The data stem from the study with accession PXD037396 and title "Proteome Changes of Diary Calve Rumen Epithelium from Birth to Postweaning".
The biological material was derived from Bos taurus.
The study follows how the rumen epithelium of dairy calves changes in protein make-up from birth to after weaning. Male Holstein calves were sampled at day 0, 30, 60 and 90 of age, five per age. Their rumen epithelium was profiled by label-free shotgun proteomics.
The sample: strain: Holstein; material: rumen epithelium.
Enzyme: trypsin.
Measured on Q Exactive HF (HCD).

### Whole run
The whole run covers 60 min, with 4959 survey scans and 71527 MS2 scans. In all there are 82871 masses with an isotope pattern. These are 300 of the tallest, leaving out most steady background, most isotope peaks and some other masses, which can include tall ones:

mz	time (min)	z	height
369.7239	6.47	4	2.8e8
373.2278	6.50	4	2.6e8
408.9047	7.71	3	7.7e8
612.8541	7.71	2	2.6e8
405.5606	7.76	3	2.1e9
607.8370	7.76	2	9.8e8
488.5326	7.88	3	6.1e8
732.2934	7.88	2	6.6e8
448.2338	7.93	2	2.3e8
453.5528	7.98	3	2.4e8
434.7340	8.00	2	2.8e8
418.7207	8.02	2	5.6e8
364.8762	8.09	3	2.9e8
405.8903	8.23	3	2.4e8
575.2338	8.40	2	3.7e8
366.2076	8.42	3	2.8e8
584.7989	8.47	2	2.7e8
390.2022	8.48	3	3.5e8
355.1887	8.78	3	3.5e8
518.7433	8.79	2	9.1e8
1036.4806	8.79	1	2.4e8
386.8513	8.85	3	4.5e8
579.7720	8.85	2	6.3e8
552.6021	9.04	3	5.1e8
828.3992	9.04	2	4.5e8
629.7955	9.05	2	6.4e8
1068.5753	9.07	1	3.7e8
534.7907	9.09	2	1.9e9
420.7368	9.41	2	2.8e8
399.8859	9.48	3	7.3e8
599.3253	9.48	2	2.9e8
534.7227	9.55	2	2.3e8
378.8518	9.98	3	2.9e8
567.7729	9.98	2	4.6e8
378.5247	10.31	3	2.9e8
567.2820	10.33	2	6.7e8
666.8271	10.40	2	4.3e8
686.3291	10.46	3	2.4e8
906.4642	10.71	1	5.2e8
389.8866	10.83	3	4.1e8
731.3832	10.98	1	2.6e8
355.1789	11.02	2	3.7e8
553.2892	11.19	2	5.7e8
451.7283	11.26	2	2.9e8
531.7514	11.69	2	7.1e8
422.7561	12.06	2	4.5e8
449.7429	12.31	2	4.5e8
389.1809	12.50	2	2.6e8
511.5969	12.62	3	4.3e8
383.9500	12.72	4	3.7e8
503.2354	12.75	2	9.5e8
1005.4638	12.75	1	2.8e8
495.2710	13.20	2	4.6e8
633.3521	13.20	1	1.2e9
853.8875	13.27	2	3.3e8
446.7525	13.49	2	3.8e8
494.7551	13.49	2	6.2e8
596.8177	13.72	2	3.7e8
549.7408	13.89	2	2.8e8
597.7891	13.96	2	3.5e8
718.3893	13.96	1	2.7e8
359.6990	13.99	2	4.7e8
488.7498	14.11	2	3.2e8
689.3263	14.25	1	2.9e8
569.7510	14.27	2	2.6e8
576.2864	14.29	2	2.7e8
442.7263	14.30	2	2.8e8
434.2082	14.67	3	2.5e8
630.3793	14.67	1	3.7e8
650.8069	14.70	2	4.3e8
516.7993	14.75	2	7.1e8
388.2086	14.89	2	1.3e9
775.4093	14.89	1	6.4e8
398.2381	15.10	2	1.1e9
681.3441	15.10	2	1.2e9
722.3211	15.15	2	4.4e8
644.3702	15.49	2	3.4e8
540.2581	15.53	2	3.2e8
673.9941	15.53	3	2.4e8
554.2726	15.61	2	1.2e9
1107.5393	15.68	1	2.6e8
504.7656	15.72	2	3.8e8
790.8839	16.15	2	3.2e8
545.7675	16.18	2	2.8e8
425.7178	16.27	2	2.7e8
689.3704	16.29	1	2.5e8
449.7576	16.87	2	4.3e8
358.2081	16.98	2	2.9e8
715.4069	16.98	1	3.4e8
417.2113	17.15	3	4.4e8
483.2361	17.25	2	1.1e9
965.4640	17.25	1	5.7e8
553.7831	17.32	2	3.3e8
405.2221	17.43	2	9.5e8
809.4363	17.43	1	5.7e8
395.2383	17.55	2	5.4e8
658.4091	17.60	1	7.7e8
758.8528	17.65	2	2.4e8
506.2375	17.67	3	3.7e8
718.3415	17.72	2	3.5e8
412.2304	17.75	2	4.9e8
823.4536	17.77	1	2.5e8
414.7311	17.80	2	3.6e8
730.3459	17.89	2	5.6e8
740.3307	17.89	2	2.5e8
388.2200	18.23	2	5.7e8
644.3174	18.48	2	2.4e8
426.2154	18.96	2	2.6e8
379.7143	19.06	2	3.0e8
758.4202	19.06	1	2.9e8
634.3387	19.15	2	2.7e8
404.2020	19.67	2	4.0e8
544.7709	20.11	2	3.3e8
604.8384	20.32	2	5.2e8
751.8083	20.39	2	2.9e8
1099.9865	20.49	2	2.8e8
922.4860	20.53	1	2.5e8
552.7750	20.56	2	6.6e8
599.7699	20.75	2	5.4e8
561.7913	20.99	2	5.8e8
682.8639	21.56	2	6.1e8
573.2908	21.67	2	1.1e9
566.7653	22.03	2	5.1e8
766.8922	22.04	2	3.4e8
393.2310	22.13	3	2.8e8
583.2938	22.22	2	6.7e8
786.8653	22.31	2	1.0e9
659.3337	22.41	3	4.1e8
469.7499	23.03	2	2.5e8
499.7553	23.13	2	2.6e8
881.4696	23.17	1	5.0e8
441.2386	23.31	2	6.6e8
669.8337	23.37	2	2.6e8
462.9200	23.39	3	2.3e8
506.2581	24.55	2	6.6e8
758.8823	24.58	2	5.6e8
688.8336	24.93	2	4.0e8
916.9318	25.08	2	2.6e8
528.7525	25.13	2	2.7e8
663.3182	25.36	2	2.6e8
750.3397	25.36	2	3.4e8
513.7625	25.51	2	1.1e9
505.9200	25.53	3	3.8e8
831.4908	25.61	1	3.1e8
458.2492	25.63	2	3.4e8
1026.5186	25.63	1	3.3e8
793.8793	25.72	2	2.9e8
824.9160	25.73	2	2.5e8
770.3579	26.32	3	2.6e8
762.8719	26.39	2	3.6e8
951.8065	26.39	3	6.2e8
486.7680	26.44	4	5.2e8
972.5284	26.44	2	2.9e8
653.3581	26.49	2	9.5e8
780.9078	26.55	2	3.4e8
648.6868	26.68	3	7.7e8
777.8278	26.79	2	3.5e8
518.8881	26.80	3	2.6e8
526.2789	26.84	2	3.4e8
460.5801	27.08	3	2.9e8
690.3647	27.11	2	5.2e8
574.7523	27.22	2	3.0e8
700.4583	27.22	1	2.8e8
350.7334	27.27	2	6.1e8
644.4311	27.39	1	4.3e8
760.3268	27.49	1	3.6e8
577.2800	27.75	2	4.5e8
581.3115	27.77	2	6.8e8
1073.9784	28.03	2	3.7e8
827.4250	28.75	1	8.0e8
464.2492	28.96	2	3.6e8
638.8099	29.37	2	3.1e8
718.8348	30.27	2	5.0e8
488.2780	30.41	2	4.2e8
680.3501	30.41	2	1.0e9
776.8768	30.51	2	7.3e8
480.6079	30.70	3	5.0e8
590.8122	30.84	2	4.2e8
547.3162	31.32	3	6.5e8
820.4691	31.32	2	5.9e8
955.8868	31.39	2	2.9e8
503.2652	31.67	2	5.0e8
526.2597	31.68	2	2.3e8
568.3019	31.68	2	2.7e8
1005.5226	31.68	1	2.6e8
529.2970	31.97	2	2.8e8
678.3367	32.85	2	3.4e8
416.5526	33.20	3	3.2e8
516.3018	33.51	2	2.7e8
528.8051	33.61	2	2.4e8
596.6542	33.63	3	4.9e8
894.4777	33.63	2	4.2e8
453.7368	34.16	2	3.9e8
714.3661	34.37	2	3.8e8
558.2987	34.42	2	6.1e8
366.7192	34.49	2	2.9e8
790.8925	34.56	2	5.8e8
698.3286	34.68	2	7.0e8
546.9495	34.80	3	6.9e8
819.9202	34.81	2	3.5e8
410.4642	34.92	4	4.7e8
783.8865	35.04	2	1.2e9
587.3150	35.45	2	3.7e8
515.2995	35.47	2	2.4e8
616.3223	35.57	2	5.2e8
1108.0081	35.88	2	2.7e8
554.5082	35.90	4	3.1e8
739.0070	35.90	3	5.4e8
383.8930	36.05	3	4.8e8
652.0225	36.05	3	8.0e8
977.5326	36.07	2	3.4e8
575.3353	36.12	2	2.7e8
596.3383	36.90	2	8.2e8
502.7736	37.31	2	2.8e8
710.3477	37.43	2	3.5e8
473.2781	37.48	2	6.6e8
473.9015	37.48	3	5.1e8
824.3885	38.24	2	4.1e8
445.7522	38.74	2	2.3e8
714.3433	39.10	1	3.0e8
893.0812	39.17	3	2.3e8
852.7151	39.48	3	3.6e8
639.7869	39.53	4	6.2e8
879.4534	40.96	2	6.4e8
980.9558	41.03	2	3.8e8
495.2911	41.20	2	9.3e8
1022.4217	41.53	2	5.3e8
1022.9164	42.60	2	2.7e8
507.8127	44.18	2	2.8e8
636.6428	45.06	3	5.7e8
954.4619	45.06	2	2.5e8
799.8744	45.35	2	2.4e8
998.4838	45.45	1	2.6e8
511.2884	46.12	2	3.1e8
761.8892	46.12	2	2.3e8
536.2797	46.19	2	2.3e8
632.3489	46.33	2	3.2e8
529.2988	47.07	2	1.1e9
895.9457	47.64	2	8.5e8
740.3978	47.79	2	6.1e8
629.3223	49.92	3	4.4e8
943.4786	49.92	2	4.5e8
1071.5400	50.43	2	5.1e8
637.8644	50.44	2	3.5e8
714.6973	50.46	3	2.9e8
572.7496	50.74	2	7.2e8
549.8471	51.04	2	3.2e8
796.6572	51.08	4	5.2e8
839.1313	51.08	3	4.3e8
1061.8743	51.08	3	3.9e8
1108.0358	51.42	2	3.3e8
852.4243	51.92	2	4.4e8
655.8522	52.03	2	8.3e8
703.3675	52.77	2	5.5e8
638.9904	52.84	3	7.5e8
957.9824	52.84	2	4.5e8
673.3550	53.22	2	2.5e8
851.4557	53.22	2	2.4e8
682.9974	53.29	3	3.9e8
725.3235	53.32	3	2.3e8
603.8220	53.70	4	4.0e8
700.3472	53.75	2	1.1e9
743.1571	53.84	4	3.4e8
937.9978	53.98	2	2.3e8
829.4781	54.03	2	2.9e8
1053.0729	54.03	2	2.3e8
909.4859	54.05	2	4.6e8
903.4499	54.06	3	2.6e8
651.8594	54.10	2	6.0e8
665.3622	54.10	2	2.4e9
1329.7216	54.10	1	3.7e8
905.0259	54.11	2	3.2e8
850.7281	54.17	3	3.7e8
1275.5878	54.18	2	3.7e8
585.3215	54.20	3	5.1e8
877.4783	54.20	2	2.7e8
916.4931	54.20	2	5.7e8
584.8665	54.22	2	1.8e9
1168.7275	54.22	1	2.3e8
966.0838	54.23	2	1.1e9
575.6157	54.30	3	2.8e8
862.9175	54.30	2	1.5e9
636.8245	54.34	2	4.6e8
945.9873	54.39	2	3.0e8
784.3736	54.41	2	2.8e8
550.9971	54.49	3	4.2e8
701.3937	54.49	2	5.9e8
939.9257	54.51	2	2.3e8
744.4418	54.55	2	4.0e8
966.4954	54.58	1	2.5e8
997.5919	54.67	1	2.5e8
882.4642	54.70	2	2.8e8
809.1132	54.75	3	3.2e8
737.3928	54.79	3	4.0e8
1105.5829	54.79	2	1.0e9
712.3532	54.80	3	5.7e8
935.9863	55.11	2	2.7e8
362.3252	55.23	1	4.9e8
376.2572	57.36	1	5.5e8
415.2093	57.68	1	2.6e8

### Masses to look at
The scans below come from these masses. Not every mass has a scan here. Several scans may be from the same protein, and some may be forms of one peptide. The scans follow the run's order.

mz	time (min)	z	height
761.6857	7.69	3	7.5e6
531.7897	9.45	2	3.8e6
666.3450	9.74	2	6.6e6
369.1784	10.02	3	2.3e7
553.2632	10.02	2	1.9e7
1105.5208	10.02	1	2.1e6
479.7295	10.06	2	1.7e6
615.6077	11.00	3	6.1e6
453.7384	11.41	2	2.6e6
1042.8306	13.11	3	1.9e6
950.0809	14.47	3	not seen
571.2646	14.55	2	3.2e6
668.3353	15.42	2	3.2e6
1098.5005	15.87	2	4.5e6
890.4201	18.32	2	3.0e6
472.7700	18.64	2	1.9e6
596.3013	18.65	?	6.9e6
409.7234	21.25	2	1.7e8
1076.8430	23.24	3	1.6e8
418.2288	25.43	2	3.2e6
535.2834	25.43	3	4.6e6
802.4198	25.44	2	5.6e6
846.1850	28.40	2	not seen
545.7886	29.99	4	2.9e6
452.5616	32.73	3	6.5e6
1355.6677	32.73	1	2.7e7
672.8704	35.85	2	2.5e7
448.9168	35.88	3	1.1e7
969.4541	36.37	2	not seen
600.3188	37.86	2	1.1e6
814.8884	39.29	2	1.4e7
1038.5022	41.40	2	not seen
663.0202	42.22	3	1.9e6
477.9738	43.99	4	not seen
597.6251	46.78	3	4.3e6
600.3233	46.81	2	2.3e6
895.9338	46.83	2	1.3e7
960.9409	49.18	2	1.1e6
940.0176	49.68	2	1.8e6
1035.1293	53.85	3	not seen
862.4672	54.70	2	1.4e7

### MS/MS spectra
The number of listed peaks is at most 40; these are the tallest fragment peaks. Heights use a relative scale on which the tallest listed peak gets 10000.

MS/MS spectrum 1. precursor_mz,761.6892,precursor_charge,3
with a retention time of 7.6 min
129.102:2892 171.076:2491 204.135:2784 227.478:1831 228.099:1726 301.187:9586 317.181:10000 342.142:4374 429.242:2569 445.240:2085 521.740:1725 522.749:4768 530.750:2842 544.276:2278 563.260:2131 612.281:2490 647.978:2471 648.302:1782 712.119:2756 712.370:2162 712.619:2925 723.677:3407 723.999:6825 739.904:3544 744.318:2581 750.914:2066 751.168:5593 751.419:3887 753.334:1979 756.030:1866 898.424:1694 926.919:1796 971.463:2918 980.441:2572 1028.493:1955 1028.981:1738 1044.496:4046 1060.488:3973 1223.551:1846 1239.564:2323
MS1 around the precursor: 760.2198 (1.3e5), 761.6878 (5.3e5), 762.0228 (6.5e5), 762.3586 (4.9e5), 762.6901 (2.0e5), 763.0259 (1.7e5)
What it could be:
- GGP(ox)GGP(ox)GPKGDKGEP(ox)GSSGVDGAP(ox)GK - 0.20
- GGP(ox)GGP(ox)GP(ox)KGDKGEP(ox)GSSGVDGAPGK - 0.15
These differ only in where the modification sits.
Protein: Collagen alpha-1(III) chain (COL3A1, P04258), if the peptide is right
Annotated peaks (best match): y1-H2O at 129.102, y2 at 204.135, b3 at 228.099, y3 at 317.181, b5 at 342.142, y5 at 445.240, y12-H2O²⁺ at 521.740, y12²⁺ at 530.750, b14²⁺ at 612.281, y24³⁺ at 723.677, y21²⁺ at 971.463, y23²⁺ at 1028.493, y12 at 1060.488, b14 at 1223.551

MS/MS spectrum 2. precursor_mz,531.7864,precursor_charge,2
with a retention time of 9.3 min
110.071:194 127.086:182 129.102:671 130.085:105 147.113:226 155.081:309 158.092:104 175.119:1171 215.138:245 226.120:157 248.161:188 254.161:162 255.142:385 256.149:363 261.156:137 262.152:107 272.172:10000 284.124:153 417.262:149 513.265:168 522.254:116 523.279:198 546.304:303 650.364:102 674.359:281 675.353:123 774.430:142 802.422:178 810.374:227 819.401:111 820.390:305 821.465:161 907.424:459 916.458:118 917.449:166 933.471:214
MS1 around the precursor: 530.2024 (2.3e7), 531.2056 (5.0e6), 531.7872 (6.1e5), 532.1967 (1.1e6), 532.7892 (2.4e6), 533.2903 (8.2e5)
What it could be:
- RFLEQQNK - 0.85
Protein: Keratin, type II cytoskeletal 5 (KRT5, Q5XQN5) (or a close relative)
Annotated peaks: y1-H2O at 129.102, y1-NH3 at 130.085, y1 at 147.113, y2 at 261.156, b3 at 417.262, parent-NH3²⁺ at 523.279, b4 at 546.304, b5 at 674.359, a6 at 774.430, b6 at 802.422, b7 at 916.458

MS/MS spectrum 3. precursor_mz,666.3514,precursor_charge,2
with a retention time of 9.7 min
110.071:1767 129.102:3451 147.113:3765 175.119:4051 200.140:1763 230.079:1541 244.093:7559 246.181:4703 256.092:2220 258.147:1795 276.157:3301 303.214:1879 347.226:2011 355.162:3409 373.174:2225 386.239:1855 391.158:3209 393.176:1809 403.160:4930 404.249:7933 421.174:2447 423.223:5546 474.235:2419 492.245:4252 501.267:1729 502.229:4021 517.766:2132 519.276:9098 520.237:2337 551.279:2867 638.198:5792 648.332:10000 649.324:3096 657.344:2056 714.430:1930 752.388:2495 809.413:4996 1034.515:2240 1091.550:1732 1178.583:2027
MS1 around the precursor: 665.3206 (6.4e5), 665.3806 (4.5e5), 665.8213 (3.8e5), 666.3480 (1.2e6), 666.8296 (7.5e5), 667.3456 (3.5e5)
What it could be: no confident match

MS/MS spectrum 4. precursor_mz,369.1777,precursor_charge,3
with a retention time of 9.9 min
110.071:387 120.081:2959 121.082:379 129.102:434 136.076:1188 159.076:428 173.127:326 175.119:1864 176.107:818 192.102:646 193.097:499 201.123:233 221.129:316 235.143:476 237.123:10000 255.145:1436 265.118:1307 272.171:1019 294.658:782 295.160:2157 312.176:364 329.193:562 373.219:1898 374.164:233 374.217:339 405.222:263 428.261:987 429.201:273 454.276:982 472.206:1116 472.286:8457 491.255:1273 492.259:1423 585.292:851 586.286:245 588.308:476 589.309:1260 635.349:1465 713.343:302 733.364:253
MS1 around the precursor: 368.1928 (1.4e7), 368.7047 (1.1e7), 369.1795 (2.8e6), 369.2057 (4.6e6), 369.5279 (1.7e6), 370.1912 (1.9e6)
What it could be:
- FTGSQIC(cam)HR - 0.99
Protein: Cytochrome b-c1 complex subunit 1, mitochondrial (UQCRC1, P31800)
Annotated peaks: imm. H at 110.071, imm. F at 120.081, imm. F isotope at 121.082, y1 at 175.119, a2 at 221.129, y2 at 312.176, y7²⁺ at 429.201, y3 at 472.206, y4 at 585.292, y5 at 713.343

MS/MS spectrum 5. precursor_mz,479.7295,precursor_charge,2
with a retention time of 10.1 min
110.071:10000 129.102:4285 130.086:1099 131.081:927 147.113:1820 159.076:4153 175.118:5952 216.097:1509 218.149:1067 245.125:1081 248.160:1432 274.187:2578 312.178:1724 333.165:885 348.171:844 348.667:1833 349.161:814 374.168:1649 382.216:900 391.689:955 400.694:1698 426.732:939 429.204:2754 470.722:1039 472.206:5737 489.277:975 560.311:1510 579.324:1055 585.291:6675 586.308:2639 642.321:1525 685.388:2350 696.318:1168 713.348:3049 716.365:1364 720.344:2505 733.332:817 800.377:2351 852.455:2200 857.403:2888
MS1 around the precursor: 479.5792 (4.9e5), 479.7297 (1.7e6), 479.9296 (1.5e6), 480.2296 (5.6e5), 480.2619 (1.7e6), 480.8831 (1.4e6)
Compared with scan 4, this peptide measures about 147.07 Da lighter. The peaks in common include that scan's y1, y2, y3, y4, y5 and y7²⁺.
What it could be:
- TGSQIC(cam)HR - 0.99
Protein: Cytochrome b-c1 complex subunit 1, mitochondrial (UQCRC1, P31800)
Annotated peaks: imm. H at 110.071, a2 at 131.081, b2 at 159.076, y1 at 175.118, internal SQ at 216.097, y2 at 312.178, y5-NH3²⁺ at 348.667, b4 at 374.168, y6-H2O²⁺ at 391.689, y6²⁺ at 400.694, y7²⁺ at 429.204, parent-H2O²⁺ at 470.722, y3 at 472.206, y4 at 585.291, y5-NH3 at 696.318, y5 at 713.348, y6 at 800.377, y7 at 857.403

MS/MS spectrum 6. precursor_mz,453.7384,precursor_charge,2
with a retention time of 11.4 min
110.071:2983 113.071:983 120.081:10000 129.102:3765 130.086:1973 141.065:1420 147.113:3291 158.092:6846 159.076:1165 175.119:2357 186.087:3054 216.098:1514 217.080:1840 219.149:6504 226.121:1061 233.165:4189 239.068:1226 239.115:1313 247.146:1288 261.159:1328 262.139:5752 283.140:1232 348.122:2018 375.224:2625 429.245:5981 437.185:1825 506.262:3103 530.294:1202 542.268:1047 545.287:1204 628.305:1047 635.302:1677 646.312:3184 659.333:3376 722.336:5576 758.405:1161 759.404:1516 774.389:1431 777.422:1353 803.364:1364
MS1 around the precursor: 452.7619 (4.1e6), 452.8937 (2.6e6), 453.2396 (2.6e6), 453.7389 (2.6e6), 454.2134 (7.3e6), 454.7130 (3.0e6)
What it could be:
- FLPWTDK - 0.40
- FLEQQNK - 0.25
- FVETPGQK with an M+1 precursor - 0.10
The evidence is split between these peptides.
Annotated peaks (best match): imm. F at 120.081, y1-H2O at 129.102, y1-NH3 at 130.086, y1 at 147.113, a2 at 233.165, b2 at 261.159, y2 at 262.139, y5-H2O at 628.305, y5 at 646.312, y6 at 759.404
Further peaks fit a co-eluting peptide: NASEMIDK, 2+, precursor 454.21. Ions: b2 at 186.087, y3 at 375.224, y4 at 506.262, y5 at 635.302, y6 at 722.336

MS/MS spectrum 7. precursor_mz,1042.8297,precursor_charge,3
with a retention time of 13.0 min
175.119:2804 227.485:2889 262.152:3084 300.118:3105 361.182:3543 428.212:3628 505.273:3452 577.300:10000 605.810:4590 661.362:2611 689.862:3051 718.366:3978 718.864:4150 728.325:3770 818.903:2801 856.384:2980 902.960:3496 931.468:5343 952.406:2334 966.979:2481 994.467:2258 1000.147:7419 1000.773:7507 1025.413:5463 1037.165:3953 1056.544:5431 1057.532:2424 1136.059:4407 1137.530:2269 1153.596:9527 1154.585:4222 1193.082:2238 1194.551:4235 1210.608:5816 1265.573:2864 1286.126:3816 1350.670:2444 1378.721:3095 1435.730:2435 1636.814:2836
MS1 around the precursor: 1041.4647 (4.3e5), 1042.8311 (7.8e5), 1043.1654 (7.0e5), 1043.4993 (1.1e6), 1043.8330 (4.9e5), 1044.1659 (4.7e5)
What it could be: no reliable match

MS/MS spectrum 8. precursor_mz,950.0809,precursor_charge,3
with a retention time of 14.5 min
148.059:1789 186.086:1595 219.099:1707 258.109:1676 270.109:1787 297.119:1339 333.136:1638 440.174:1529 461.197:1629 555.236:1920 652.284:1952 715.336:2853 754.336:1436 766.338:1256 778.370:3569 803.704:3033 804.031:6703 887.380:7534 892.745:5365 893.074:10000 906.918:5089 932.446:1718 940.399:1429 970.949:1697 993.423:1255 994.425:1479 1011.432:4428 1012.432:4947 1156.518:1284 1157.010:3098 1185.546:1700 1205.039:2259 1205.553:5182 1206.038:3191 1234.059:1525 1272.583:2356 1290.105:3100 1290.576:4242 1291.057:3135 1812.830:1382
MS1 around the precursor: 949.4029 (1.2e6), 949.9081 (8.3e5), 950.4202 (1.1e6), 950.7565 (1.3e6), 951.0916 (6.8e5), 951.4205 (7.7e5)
What it could be:
- DGPP(ox)GPP(ox)GSNGAP(ox)GSP(ox)GISGP(ox)KGDSGPP(ox)GER - 0.35
Protein: Collagen alpha-1(III) chain (COL3A1, P04258), if the peptide is right
Annotated peaks: internal P(ox)GS at 258.109, b3 at 270.109, b5 at 440.174, y7 at 715.336, y16²⁺ at 778.370, y9 at 887.380, y29³⁺ at 892.745, y29³⁺ isotope at 893.074, y19²⁺ at 906.918, y21²⁺ at 970.949, y25²⁺ at 1156.518, y25²⁺ isotope at 1157.010, y12 at 1185.546, y26²⁺ at 1205.039, y13 at 1272.583, y19 at 1812.830

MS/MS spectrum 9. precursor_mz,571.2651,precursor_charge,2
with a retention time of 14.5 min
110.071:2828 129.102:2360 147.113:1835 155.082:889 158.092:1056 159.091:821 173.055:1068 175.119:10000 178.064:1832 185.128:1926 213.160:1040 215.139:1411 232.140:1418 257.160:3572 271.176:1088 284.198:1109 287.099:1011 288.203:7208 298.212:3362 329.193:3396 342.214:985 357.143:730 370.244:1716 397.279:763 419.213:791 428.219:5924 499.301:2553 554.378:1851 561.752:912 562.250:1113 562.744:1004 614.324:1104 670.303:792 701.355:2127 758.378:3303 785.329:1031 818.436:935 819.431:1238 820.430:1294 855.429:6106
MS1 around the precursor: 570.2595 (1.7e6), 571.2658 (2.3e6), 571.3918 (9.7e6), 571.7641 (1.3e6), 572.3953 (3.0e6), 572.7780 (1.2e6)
What it could be:
- DGNPGSDGLPGR - 0.99
Protein: Collagen alpha-1(III) chain (COL3A1, P04258)
Annotated peaks: internal PG at 155.082, y1-NH3 at 158.092, b2 at 173.055, y1 at 175.119, y2 at 232.140, b3 at 287.099, y3 at 329.193, internal PGSD at 357.143, y9-H2O²⁺ at 419.213, y9²⁺ at 428.219, y5 at 499.301, y6 at 614.324, y7 at 701.355, y8 at 758.378, y9 at 855.429

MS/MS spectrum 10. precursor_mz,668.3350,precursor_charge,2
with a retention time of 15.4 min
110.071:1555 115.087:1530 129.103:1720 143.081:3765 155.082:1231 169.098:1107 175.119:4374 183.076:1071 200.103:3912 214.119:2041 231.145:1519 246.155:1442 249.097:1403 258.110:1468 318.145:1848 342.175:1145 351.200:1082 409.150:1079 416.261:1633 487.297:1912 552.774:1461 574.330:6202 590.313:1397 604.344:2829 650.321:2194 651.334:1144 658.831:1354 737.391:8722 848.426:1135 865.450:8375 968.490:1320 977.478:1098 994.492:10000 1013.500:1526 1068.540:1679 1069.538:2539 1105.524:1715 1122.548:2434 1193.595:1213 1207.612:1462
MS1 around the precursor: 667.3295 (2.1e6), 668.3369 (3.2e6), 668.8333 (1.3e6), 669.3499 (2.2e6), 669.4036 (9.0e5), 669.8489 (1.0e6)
What it could be:
- AAAQEQYSAAVAR - 0.99
Protein: Inter-alpha-trypsin inhibitor heavy chain H4 (ITIH4, Q3T052)
Annotated peaks: a2 at 115.087, b2 at 143.081, y1 at 175.119, internal AQ at 200.103, b3 at 214.119, y2 at 246.155, b4 at 342.175, y4 at 416.261, y5 at 487.297, y10-H2O²⁺ at 552.774, y6 at 574.330, y7 at 737.391, y8-NH3 at 848.426, y8 at 865.450, y9-NH3 at 977.478, y9 at 994.492, y10-NH3 at 1105.524, y10 at 1122.548, y11 at 1193.595

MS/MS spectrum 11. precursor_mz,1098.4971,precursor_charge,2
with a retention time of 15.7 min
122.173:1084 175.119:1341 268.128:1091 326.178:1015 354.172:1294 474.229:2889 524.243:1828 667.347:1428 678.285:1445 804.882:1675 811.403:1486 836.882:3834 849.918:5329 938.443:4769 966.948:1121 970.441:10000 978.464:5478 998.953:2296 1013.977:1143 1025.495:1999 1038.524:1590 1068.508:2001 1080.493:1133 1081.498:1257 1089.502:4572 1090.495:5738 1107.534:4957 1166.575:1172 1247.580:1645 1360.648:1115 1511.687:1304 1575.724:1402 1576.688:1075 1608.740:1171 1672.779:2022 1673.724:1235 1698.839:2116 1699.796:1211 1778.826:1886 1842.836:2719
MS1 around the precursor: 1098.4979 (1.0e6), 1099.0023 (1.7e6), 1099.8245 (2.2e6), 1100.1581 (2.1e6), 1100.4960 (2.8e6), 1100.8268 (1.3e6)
What it could be:
- GAAGPP(ox)GPP(ox)GSAGTP(ox)GLQGM(ox)P(ox)GER - 0.40
Protein: Collagen alpha-1(III) chain (COL3A1, P04258), if the peptide is right
Annotated peaks: y1 at 175.119, internal GPP(ox) at 268.128, b5 at 354.172, y4 at 474.229, b7 at 524.243, y6 at 678.285, y17-CH4SO²⁺ at 804.882, y17²⁺ at 836.882, y20-CH4SO²⁺ at 938.443, y21-CH4SO²⁺ at 966.948, y20²⁺ at 970.441, y21²⁺ at 998.953, y10-CH4SO at 1025.495, y10 at 1089.502, y12 at 1247.580, b19 at 1575.724, y17 at 1672.779, y19-CH4SO at 1778.826, y19 at 1842.836

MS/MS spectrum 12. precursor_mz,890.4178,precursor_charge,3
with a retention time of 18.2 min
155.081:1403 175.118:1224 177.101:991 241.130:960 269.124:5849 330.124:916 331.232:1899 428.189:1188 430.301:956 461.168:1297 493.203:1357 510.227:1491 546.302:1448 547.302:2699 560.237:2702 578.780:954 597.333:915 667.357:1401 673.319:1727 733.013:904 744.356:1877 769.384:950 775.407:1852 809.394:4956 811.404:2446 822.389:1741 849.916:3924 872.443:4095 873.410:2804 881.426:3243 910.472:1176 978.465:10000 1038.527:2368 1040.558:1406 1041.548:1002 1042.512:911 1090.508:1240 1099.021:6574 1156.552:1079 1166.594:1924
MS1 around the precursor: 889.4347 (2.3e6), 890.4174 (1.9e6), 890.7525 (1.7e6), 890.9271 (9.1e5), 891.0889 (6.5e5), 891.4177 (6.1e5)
What it could be:
- GFPGNP(ox)GAP(ox)GSP(ox)GPAGHQGAVGSP(ox)GPAGPR - 0.30
Protein: Collagen alpha-1(III) chain (COL3A1, P04258), if the peptide is right
Annotated peaks: y1 at 175.118, a2 at 177.101, internal PGN at 269.124, internal PGNP(ox)GA at 510.227, y7 at 667.357, y9 at 811.404, y28³⁺ at 822.389, y19²⁺ at 849.916, y10 at 910.472, y22²⁺ at 978.465, y12 at 1038.527, y24²⁺ at 1042.512, y25-NH3²⁺ at 1090.508, y25²⁺ at 1099.021, y13 at 1166.594

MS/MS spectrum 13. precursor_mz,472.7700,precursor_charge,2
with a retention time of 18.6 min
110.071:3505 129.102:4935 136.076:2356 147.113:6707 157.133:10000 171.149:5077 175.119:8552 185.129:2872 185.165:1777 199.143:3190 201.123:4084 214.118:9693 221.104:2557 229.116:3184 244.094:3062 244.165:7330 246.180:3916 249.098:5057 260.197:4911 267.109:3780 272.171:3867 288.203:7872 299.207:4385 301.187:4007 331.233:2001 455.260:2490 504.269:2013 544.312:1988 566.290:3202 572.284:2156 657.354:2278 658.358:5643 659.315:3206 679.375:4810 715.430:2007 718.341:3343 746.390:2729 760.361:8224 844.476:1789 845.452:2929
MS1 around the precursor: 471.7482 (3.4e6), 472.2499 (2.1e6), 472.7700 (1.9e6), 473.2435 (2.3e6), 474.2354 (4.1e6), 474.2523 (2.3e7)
What it could be:
- VVEIVEEK - 0.90
Protein: La ribonucleoprotein 1, translational regulator (LARP1, A0AAA9SJ67)
Annotated peaks: y1-H2O at 129.102, y1 at 147.113, a2 at 171.149, b2 at 199.143, y4 at 504.269, y6 at 746.390, y7 at 845.452

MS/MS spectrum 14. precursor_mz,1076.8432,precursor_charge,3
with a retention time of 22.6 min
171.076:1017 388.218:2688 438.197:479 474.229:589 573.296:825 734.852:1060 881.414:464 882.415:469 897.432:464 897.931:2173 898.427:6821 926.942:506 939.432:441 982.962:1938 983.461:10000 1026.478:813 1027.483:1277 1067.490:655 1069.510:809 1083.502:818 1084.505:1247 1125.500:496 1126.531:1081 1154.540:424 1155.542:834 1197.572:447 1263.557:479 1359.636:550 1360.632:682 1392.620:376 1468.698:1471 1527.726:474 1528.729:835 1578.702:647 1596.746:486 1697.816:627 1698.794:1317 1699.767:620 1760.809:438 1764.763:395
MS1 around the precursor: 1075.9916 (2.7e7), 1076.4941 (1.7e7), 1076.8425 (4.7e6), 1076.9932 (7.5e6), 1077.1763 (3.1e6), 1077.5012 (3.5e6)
What it could be: no peptide assigned

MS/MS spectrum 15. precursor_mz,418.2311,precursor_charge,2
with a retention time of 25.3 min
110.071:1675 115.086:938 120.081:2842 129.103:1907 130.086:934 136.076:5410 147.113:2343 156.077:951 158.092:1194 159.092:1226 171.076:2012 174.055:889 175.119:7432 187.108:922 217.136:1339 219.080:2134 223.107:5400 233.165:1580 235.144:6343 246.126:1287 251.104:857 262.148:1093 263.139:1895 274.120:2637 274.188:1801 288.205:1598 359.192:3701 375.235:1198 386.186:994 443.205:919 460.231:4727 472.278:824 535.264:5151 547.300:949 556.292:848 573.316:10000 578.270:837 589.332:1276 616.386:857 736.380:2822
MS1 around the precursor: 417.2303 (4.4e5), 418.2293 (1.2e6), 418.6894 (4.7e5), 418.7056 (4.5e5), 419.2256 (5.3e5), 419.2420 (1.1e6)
What it could be:
- VYLGPMR - 0.85
Protein: Inter-alpha-trypsin inhibitor heavy chain H4 (ITIH4, Q3T052)
Annotated peaks: imm. Y at 136.076, y1-NH3 at 158.092, y1 at 175.119, a2 at 235.144, b2 at 263.139, y3-NH3 at 386.186, y4-NH3 at 443.205, y4 at 460.231, y5-NH3 at 556.292, y5 at 573.316, y6 at 736.380

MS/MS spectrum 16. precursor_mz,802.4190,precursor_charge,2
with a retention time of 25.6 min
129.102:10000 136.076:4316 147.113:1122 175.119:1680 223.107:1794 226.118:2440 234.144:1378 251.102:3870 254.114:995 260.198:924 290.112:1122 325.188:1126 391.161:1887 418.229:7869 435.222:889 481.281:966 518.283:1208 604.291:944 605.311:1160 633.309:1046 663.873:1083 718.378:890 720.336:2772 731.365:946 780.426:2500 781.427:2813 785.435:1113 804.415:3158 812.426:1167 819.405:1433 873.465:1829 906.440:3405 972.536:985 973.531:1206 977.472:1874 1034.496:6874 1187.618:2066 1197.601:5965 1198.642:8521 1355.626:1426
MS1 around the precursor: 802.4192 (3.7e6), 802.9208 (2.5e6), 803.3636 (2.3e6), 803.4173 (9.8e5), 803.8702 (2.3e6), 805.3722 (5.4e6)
What it could be:
- DYKPQVGVIADPSSK - 0.90
Protein: Collagen alpha-1(XII) chain (COL12A1, F1N401)
Annotated peaks: y1-H2O at 129.102, imm. Y at 136.076, y1 at 147.113, y2 at 234.144, a2 at 251.102, internal PQV at 325.188, y4 at 418.229, y6 at 604.291, b6 at 731.365, y9 at 873.465, y10 at 972.536, y10 isotope at 973.531
Further peaks fit a co-eluting peptide: YSGTYGASVSDEELK, 2+, precursor 803.36. Ions: y2 at 260.198, y4 at 518.283, y5 at 633.309, y6 at 720.336, y7 at 819.405, y8 at 906.440, y9 at 977.472, y10 at 1034.496, y13 at 1355.626

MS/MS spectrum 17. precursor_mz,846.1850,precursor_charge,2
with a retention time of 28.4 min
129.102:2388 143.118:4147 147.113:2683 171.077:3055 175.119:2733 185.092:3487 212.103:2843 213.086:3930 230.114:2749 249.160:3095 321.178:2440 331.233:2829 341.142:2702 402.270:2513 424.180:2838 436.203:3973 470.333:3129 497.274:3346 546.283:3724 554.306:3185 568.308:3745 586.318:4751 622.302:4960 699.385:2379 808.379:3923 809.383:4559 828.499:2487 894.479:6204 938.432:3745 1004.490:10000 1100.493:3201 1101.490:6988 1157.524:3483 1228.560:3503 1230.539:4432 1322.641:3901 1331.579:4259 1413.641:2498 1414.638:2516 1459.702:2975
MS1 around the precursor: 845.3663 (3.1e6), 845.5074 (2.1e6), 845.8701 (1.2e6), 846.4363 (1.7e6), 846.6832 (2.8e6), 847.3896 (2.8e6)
What it could be: no reliable match
Some peaks fit a peptide that may have been co-isolated: ETQTEYEWSVDSSK, 2+, precursor 844.87. Ions: y1 at 147.113, y3 at 321.178, y4 at 436.203, y6 at 622.302, y7 at 808.379, y9 at 1100.493

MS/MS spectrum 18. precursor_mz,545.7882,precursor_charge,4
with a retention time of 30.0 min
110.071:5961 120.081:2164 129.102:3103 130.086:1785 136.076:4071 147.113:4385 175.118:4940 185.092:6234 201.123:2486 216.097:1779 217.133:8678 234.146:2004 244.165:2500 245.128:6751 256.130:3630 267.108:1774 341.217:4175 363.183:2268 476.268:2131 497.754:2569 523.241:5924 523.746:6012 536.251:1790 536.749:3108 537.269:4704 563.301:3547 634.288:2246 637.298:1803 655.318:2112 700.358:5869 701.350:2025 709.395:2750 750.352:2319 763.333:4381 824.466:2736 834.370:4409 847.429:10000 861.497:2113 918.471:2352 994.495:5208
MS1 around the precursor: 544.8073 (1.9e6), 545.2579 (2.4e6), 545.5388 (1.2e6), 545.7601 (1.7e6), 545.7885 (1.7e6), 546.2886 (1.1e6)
What it could be:
- FVHSTTLPQHLPSQQLMSK with an M+1 precursor - 0.60
Protein: La ribonucleoprotein 1, translational regulator (LARP1, A0AAA9SJ67), if the peptide is right
Annotated peaks: imm. H at 110.071, imm. F at 120.081, y1-H2O at 129.102, y1-NH3 at 130.086, y1 at 147.113, y2 at 234.146, b9-NH3²⁺ at 497.754, b6-H2O at 655.318, y8 at 918.471, b9-NH3 at 994.495

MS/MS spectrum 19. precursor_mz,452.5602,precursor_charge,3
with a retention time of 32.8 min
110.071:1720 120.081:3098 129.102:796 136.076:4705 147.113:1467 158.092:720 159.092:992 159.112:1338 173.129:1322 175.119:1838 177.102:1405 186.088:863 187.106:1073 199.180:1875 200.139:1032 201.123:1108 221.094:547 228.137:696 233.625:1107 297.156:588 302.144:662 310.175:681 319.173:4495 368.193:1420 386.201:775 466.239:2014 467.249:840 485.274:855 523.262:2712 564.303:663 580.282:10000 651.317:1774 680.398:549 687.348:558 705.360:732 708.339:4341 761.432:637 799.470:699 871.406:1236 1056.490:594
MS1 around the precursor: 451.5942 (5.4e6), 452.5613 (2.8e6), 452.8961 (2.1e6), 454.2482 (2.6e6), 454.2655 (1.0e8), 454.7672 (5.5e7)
What it could be:
- VSLGGAYGAGGFGSR - 0.99
Protein: Keratin, type II cytoskeletal 5 (KRT5, Q5XQN5) (or a close relative)
Annotated peaks: imm. F at 120.081, imm. Y at 136.076, y1-NH3 at 158.092, a2 at 159.112, internal SL-CO at 173.129, y1 at 175.119, internal GGA at 186.088, b2 at 187.106, internal SL at 201.123, internal YG at 221.094, y4²⁺ at 233.625, y3-NH3 at 302.144, y3 at 319.173, y4 at 466.239, b6 at 485.274, y5 at 523.262, y6 at 580.282, y7 at 651.317, b8-H2O at 687.348, b8 at 705.360, y8 at 708.339, y9 at 871.406, y12 at 1056.490

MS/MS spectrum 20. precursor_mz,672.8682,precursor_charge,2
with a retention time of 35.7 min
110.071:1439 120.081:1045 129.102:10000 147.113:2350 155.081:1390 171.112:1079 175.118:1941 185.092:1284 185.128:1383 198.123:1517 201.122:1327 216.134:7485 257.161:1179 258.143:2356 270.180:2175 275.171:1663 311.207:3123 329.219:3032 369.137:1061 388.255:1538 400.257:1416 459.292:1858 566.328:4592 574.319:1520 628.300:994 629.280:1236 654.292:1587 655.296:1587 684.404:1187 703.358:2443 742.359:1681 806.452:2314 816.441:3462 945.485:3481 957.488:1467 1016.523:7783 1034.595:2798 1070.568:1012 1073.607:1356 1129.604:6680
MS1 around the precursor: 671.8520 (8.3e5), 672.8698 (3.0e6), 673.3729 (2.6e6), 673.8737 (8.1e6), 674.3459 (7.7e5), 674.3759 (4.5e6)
What it could be:
- SKLAELEDALQK - 0.99
Protein: Keratin, type II cytoskeletal 5 (KRT5, Q5XQN5) (or a close relative)
Annotated peaks: y1-H2O at 129.102, y1 at 147.113, internal LA at 185.128, b2-H2O at 198.123, b2 at 216.134, y2-H2O at 257.161, y2-NH3 at 258.143, y2 at 275.171, b3-H2O at 311.207, b3 at 329.219, y3 at 388.255, b4 at 400.257, y4 at 459.292, y5 at 574.319, y6 at 703.358, y7 at 816.441, y8 at 945.485, b9 at 957.488, y9 at 1016.523, b10 at 1070.568, y10 at 1129.604

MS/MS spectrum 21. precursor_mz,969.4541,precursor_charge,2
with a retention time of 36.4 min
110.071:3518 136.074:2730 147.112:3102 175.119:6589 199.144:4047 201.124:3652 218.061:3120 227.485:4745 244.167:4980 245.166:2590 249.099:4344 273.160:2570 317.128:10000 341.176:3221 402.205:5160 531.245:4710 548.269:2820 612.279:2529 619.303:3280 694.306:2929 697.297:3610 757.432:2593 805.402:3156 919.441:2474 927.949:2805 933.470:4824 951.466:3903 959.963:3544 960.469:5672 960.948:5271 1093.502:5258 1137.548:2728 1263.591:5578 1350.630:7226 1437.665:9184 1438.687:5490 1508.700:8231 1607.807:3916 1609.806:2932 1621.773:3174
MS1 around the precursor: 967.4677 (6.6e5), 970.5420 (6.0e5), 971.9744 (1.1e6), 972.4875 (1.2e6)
What it could be:
- C(cam)GVLASSGLC(cam)QSVAAAC(cam)AR - 0.99
Protein: Microfibril associated protein 2 (MFAP2, A0ABI0P6J0)
Annotated peaks: y1 at 175.119, b2 at 218.061, b3 at 317.128, y5 at 548.269, y6 at 619.303, y8 at 805.402, y9 at 933.470, parent-NH3²⁺ at 960.948, y10 at 1093.502, y12 at 1263.591, y13 at 1350.630, y14 at 1437.665, y15 at 1508.700, y16 at 1621.773

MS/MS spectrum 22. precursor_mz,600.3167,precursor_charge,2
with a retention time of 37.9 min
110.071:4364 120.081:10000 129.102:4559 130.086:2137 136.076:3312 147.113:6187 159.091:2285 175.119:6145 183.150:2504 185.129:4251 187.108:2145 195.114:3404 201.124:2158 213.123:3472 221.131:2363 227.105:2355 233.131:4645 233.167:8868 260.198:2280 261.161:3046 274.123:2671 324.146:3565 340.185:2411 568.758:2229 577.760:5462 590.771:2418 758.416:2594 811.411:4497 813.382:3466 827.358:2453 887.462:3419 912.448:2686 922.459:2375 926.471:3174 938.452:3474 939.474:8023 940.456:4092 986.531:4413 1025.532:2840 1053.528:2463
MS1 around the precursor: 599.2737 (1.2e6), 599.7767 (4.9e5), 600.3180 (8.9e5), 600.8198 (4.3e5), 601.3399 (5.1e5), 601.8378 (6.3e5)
What it could be:
- FLQASEELLK + a sodium ion in place of a proton (+21.982 Da) (site open) - 0.90
Protein: Nucleoside diphosphate kinase B (NME2, Q3T0Q4)
Annotated peaks: imm. F at 120.081, y1-H2O at 129.102, y1-NH3 at 130.086, y1 at 147.113, a2 at 233.167, y2 at 260.198, b2 at 261.161, y7 at 811.411, b7 at 827.358, a8 at 912.448, y8-NH3 at 922.459, y8 at 939.474, b8 at 940.456, a9 at 1025.532, b9 at 1053.528

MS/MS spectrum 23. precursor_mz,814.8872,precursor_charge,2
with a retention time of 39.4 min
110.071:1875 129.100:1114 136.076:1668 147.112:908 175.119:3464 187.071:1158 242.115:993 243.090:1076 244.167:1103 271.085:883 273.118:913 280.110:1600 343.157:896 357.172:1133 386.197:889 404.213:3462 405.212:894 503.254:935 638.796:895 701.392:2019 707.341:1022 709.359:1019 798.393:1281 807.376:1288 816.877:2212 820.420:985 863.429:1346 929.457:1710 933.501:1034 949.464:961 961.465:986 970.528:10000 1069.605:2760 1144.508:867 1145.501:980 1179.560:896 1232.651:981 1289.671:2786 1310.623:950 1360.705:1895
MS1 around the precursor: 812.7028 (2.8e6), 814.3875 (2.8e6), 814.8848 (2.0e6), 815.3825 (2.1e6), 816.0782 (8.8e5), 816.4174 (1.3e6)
What it could be:
- (pyro)-QC(cam)ATLQAAIADAEQR - 0.60
Protein: a variant or close relative of Keratin, type II cytoskeletal 5 (KRT5, Q5XQN5), if the peptide is right
Annotated peaks: y1 at 175.119, y4 at 503.254, b12-H2O at 1179.560

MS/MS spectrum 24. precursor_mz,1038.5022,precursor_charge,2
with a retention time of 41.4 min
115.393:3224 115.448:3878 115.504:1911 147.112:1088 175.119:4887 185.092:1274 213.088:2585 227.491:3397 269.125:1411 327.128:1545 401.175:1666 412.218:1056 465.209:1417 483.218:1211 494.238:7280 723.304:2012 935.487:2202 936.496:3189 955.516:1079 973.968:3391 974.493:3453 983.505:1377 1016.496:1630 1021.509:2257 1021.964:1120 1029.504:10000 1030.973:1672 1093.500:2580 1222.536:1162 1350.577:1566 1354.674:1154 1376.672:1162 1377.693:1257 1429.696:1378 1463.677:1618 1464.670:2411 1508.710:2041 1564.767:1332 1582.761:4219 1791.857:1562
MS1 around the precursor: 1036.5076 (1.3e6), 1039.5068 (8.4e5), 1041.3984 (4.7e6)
What it could be:
- ERDVILQELQENDTSMR - 0.99
Protein: Cytochrome b-c1 complex subunit 1, mitochondrial (UQCRC1, P31800)
Annotated peaks: y1 at 175.119, b2-NH3 at 269.125, b3 at 401.175, b4-NH3 at 483.218, y4 at 494.238, y6 at 723.304, a8 at 955.516, y16²⁺ at 973.968, b8 at 983.505, parent-H2O²⁺ at 1029.504, y9 at 1093.500, y10 at 1222.536, y11 at 1350.577, y12 at 1463.677, y12 isotope at 1464.670, b13-H2O at 1564.767, b13 at 1582.761

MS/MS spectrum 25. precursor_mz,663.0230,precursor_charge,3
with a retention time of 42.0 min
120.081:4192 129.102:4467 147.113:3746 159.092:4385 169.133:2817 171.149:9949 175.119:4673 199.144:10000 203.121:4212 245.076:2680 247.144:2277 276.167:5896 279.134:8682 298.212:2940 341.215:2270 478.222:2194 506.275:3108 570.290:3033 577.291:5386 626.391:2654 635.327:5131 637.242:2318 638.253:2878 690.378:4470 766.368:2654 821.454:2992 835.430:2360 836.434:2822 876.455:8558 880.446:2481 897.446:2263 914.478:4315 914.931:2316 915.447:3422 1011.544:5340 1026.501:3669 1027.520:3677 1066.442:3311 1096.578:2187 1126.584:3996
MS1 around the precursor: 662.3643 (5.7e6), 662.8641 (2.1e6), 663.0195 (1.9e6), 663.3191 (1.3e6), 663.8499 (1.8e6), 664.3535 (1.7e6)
What it could be: not identified

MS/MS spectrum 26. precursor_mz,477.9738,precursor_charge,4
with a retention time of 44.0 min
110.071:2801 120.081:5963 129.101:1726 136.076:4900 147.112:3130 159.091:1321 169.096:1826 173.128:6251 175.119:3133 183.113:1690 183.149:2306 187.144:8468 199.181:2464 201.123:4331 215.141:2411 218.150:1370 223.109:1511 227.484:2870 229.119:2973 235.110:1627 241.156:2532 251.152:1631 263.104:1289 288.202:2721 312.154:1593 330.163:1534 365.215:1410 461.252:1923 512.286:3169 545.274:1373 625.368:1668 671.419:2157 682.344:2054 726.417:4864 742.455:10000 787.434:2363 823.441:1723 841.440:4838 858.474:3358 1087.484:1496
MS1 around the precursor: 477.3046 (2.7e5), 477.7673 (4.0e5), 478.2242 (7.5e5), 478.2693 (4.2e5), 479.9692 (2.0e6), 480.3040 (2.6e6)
What it could be:
- SLSGGASYVDFLC(cam)HMHK - 0.60
Protein: SEC24 homolog C, COPII coat complex component (SEC24C, E1BIU0), if the peptide is right
Annotated peaks: imm. H at 110.071, imm. F at 120.081, y1-H2O at 129.101, imm. Y at 136.076, y1 at 147.112, a2 at 173.128, b2-H2O at 183.113, b2 at 201.123, y8 at 1087.484
Further peaks fit a co-eluting peptide: LDTIFFAK, 2+, precursor 477.77. Ions: y2 at 218.150, b2 at 229.119, y4 at 512.286, y5 at 625.368, y6 at 726.417, y7 at 841.440

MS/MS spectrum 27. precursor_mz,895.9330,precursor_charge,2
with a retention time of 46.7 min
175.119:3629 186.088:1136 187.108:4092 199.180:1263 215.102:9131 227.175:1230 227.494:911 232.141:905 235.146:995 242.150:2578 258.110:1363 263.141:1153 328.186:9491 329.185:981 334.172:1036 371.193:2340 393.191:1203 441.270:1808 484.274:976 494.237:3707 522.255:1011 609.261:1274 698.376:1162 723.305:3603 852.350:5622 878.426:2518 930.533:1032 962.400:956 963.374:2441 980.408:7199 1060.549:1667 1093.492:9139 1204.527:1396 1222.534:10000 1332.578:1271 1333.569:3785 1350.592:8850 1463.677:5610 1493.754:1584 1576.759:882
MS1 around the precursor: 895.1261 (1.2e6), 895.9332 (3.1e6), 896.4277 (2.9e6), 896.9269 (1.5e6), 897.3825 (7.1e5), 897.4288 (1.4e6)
Relative to scan 24, this peptide measures about 285.14 Da lighter. Shared peaks include that scan's y1, y4, y6, y9, y10, y11 and y12. Shifted by that mass: that scan's b8 to 698.376 (b6 here).
What it could be:
- DVILQELQENDTSMR - 0.99
Protein: Cytochrome b-c1 complex subunit 1, mitochondrial (UQCRC1, P31800)
Annotated peaks: y1 at 175.119, a2 at 187.108, internal IL-CO at 199.180, b2 at 215.102, internal IL at 227.175, internal LQ at 242.150, internal QE at 258.110, b3 at 328.186, internal LQE at 371.193, y3 at 393.191, b4 at 441.270, internal ILQE at 484.274, y4 at 494.237, y5 at 609.261, b6 at 698.376, y6 at 723.305, y7 at 852.350, y8-H2O at 962.400, y8-NH3 at 963.374, y8 at 980.408, y9 at 1093.492, y10-H2O at 1204.527, y10 at 1222.534, y11-H2O at 1332.578, y11-NH3 at 1333.569, y11 at 1350.592, y12 at 1463.677, y13 at 1576.759

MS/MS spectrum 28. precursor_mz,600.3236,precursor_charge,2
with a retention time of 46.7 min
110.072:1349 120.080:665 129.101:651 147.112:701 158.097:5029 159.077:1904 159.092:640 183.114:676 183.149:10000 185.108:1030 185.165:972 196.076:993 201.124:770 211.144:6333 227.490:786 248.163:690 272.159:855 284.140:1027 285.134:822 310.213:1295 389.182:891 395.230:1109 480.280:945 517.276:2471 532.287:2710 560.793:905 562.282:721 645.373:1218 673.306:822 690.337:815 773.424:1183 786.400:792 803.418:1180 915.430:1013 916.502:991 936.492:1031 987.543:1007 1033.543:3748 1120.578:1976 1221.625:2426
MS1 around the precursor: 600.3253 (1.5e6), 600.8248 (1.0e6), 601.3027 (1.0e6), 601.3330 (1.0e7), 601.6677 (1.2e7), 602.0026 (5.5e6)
What it could be:
- (+26)-WALLQEQGTK - 0.85
Protein: Keratin, type II cytoskeletal 5 (KRT5, Q5XQN5) (or a close relative)
Annotated peaks: y1-H2O at 129.101, y1 at 147.112, imm. W at 159.092, a1 at 185.108, y2 at 248.163, b2 at 284.140, y5 at 562.282, y6-NH3 at 673.306, y6 at 690.337, y7-NH3 at 786.400, y7 at 803.418, y8 at 916.502, y9 at 987.543

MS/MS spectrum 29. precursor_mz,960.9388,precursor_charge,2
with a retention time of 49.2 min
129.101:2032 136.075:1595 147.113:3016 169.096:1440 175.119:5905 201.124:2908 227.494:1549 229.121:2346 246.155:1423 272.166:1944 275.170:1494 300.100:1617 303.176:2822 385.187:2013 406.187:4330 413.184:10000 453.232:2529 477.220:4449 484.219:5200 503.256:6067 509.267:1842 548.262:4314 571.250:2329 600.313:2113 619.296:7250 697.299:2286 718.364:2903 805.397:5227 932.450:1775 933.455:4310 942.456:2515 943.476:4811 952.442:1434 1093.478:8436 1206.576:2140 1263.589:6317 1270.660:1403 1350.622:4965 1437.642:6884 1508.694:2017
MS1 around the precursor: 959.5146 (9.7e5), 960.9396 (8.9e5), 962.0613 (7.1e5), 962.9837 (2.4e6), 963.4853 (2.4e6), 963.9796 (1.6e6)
Relative to scan 21, the neutral mass is about 17.03 Da lighter. Shared peaks include scan 21's y6, y8, y9, y10, y12, y13, y14 and y15. Shifted by that mass: scan 21's b3 to 300.100.
What it could be:
- C(pyrocam)GVLASSGLC(cam)QSVAAAC(cam)AR - 0.70
Protein: Microfibril associated protein 2 (MFAP2, A0ABI0P6J0), if the peptide is right
Annotated peaks: y1 at 175.119, y2 at 246.155, b3 at 300.100, a4 at 385.187, y3 at 406.187, b4 at 413.184, y4 at 477.220, b5 at 484.219, y5 at 548.262, b6 at 571.250, y6 at 619.296, b8-H2O at 697.299, y7 at 718.364, y8 at 805.397, y9 at 933.455, y10 at 1093.478, y11 at 1206.576, y12 at 1263.589, y13 at 1350.622, y14 at 1437.642, y15 at 1508.694

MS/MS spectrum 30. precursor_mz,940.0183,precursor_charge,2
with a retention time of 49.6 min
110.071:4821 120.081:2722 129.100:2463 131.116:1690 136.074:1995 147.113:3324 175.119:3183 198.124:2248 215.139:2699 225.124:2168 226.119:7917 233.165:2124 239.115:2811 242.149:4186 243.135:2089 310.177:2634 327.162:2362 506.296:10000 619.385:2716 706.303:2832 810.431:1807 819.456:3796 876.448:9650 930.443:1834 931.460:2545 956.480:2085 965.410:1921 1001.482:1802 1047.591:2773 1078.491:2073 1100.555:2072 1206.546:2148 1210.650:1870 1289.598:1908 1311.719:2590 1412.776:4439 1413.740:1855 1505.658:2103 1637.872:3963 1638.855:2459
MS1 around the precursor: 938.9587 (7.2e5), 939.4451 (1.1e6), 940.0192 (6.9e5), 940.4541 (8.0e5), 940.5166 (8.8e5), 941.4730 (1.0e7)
What it could be:
- LQPQTTYDITVLPVYK - 0.99
Protein: Collagen alpha-1(XII) chain (COL12A1, F1N401)
Annotated peaks: imm. Y at 136.074, y1 at 147.113, b2-NH3 at 225.124, b2 at 242.149, y2 at 310.177, y4 at 506.296, y5 at 619.385, internal PQTTYD at 706.303, y14-H2O²⁺ at 810.431, y14²⁺ at 819.456, y9 at 1047.591, y10 at 1210.650, y11 at 1311.719, y12 at 1412.776, y14 at 1637.872

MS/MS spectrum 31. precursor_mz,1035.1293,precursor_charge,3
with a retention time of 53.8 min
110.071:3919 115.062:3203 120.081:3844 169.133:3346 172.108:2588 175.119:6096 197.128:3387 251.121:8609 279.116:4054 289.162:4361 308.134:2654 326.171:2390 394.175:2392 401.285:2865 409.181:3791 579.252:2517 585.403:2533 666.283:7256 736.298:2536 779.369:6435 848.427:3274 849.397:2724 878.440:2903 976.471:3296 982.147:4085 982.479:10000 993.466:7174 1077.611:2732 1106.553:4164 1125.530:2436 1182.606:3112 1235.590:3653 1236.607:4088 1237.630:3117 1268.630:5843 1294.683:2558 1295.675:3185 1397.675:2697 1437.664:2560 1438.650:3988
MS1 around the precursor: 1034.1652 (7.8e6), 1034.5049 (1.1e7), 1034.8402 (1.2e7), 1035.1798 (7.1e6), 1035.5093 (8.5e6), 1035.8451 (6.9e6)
What it could be:
- MFFDAELSQMQ(deam)THVSDTSVVLSMDNNR - 0.15
- MFFDAELSQ(deam)MQTHVSDTSVVLSMDNNR - 0.15
- MFFDAELSQMQTHVSDTSVVLSMDN(deam)NR - 0.10
These differ only in where the modification sits.
Protein: Keratin, type II cytoskeletal 5 (KRT5, Q5XQN5) (or a close relative), if the peptide is right
Annotated peaks (best match): imm. H at 110.071, imm. F at 120.081, y1 at 175.119, a2 at 251.121, b2 at 279.116, y2 at 289.162, y6 at 736.298, y7 at 849.397, y20²⁺ at 1125.530, y11 at 1235.590, y13 at 1437.664

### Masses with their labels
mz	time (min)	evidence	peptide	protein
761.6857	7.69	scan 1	GGP(ox)GGP(ox)GPKGDKGEP(ox)GSSGVDGAP(ox)GK (only a guess)	COL3A1, if the peptide is right
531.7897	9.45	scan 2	RFLEQQNK	KRT5 (or a close relative)
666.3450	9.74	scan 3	unassigned	-
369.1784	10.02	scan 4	FTGSQIC(cam)HR	UQCRC1
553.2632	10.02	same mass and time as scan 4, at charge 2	FTGSQIC(cam)HR	UQCRC1
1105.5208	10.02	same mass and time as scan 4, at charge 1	FTGSQIC(cam)HR	UQCRC1
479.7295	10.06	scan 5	TGSQIC(cam)HR	UQCRC1
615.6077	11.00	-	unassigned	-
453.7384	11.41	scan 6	FLPWTDK (only a guess)	-
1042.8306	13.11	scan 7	unassigned	-
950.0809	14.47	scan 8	DGPP(ox)GPP(ox)GSNGAP(ox)GSP(ox)GISGP(ox)KGDSGPP(ox)GER (only a guess)	COL3A1, if the peptide is right
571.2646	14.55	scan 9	DGNPGSDGLPGR	COL3A1
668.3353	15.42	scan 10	AAAQEQYSAAVAR	ITIH4
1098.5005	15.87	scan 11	GAAGPP(ox)GPP(ox)GSAGTP(ox)GLQGM(ox)P(ox)GER (only a guess)	COL3A1, if the peptide is right
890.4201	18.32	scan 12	GFPGNP(ox)GAP(ox)GSP(ox)GPAGHQGAVGSP(ox)GPAGPR (only a guess)	COL3A1, if the peptide is right
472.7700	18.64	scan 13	VVEIVEEK	LARP1
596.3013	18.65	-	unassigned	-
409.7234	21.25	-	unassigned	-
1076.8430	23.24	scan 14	unassigned	-
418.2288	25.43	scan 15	VYLGPMR	ITIH4
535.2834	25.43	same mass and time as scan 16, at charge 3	DYKPQVGVIADPSSK	COL12A1
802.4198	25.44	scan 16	DYKPQVGVIADPSSK	COL12A1
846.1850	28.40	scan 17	unassigned	-
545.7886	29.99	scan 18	FVHSTTLPQHLPSQQLMSK with an M+1 precursor (uncertain)	LARP1, if the peptide is right
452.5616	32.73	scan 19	VSLGGAYGAGGFGSR	KRT5 (or a close relative)
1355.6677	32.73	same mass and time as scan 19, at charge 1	VSLGGAYGAGGFGSR	KRT5 (or a close relative)
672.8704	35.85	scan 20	SKLAELEDALQK	KRT5 (or a close relative)
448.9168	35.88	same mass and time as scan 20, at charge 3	SKLAELEDALQK	KRT5 (or a close relative)
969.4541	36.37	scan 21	C(cam)GVLASSGLC(cam)QSVAAAC(cam)AR	MFAP2
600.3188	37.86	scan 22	FLQASEELLK + a sodium ion in place of a proton (+21.982 Da) (site open)	NME2
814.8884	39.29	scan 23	(pyro)-QC(cam)ATLQAAIADAEQR (uncertain)	a variant or close relative of KRT5, if the peptide is right
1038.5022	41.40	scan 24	ERDVILQELQENDTSMR	UQCRC1
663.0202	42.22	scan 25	unassigned	-
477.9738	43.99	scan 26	SLSGGASYVDFLC(cam)HMHK (uncertain)	SEC24C, if the peptide is right
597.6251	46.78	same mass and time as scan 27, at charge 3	DVILQELQENDTSMR	UQCRC1
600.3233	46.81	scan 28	(+26)-WALLQEQGTK	KRT5 (or a close relative)
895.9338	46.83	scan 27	DVILQELQENDTSMR	UQCRC1
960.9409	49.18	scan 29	C(pyrocam)GVLASSGLC(cam)QSVAAAC(cam)AR (uncertain)	MFAP2, if the peptide is right
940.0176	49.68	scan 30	LQPQTTYDITVLPVYK	COL12A1
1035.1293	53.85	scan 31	MFFDAELSQMQ(deam)THVSDTSVVLSMDNNR (only a guess)	KRT5 (or a close relative), if the peptide is right
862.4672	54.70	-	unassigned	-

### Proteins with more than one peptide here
- Scans 2, 19, 20 and 28: 4 peptides of Keratin, type II cytoskeletal 5 (KRT5, Q5XQN5). These scans cover residues 49-63, 188-195, 201-210 and 431-442 of its 601 residues. 1 of the peptides could also come from a close relative. Scans 23 and 31 may belong here too.
- Scans 4, 5, 24 and 27: 4 peptides of Cytochrome b-c1 complex subunit 1, mitochondrial (UQCRC1, P31800). These scans cover residues 164-180 and 270-278 of its 480 residues.
- Scans 10 and 15: 2 peptides of Inter-alpha-trypsin inhibitor heavy chain H4 (ITIH4, Q3T052). These scans cover residues 100-112 and 619-625 of its 916 residues.
- Scans 16 and 30: 2 peptides of Collagen alpha-1(XII) chain (COL12A1, F1N401). These scans cover residues 1055-1070 and 2605-2619 of its 3065 residues.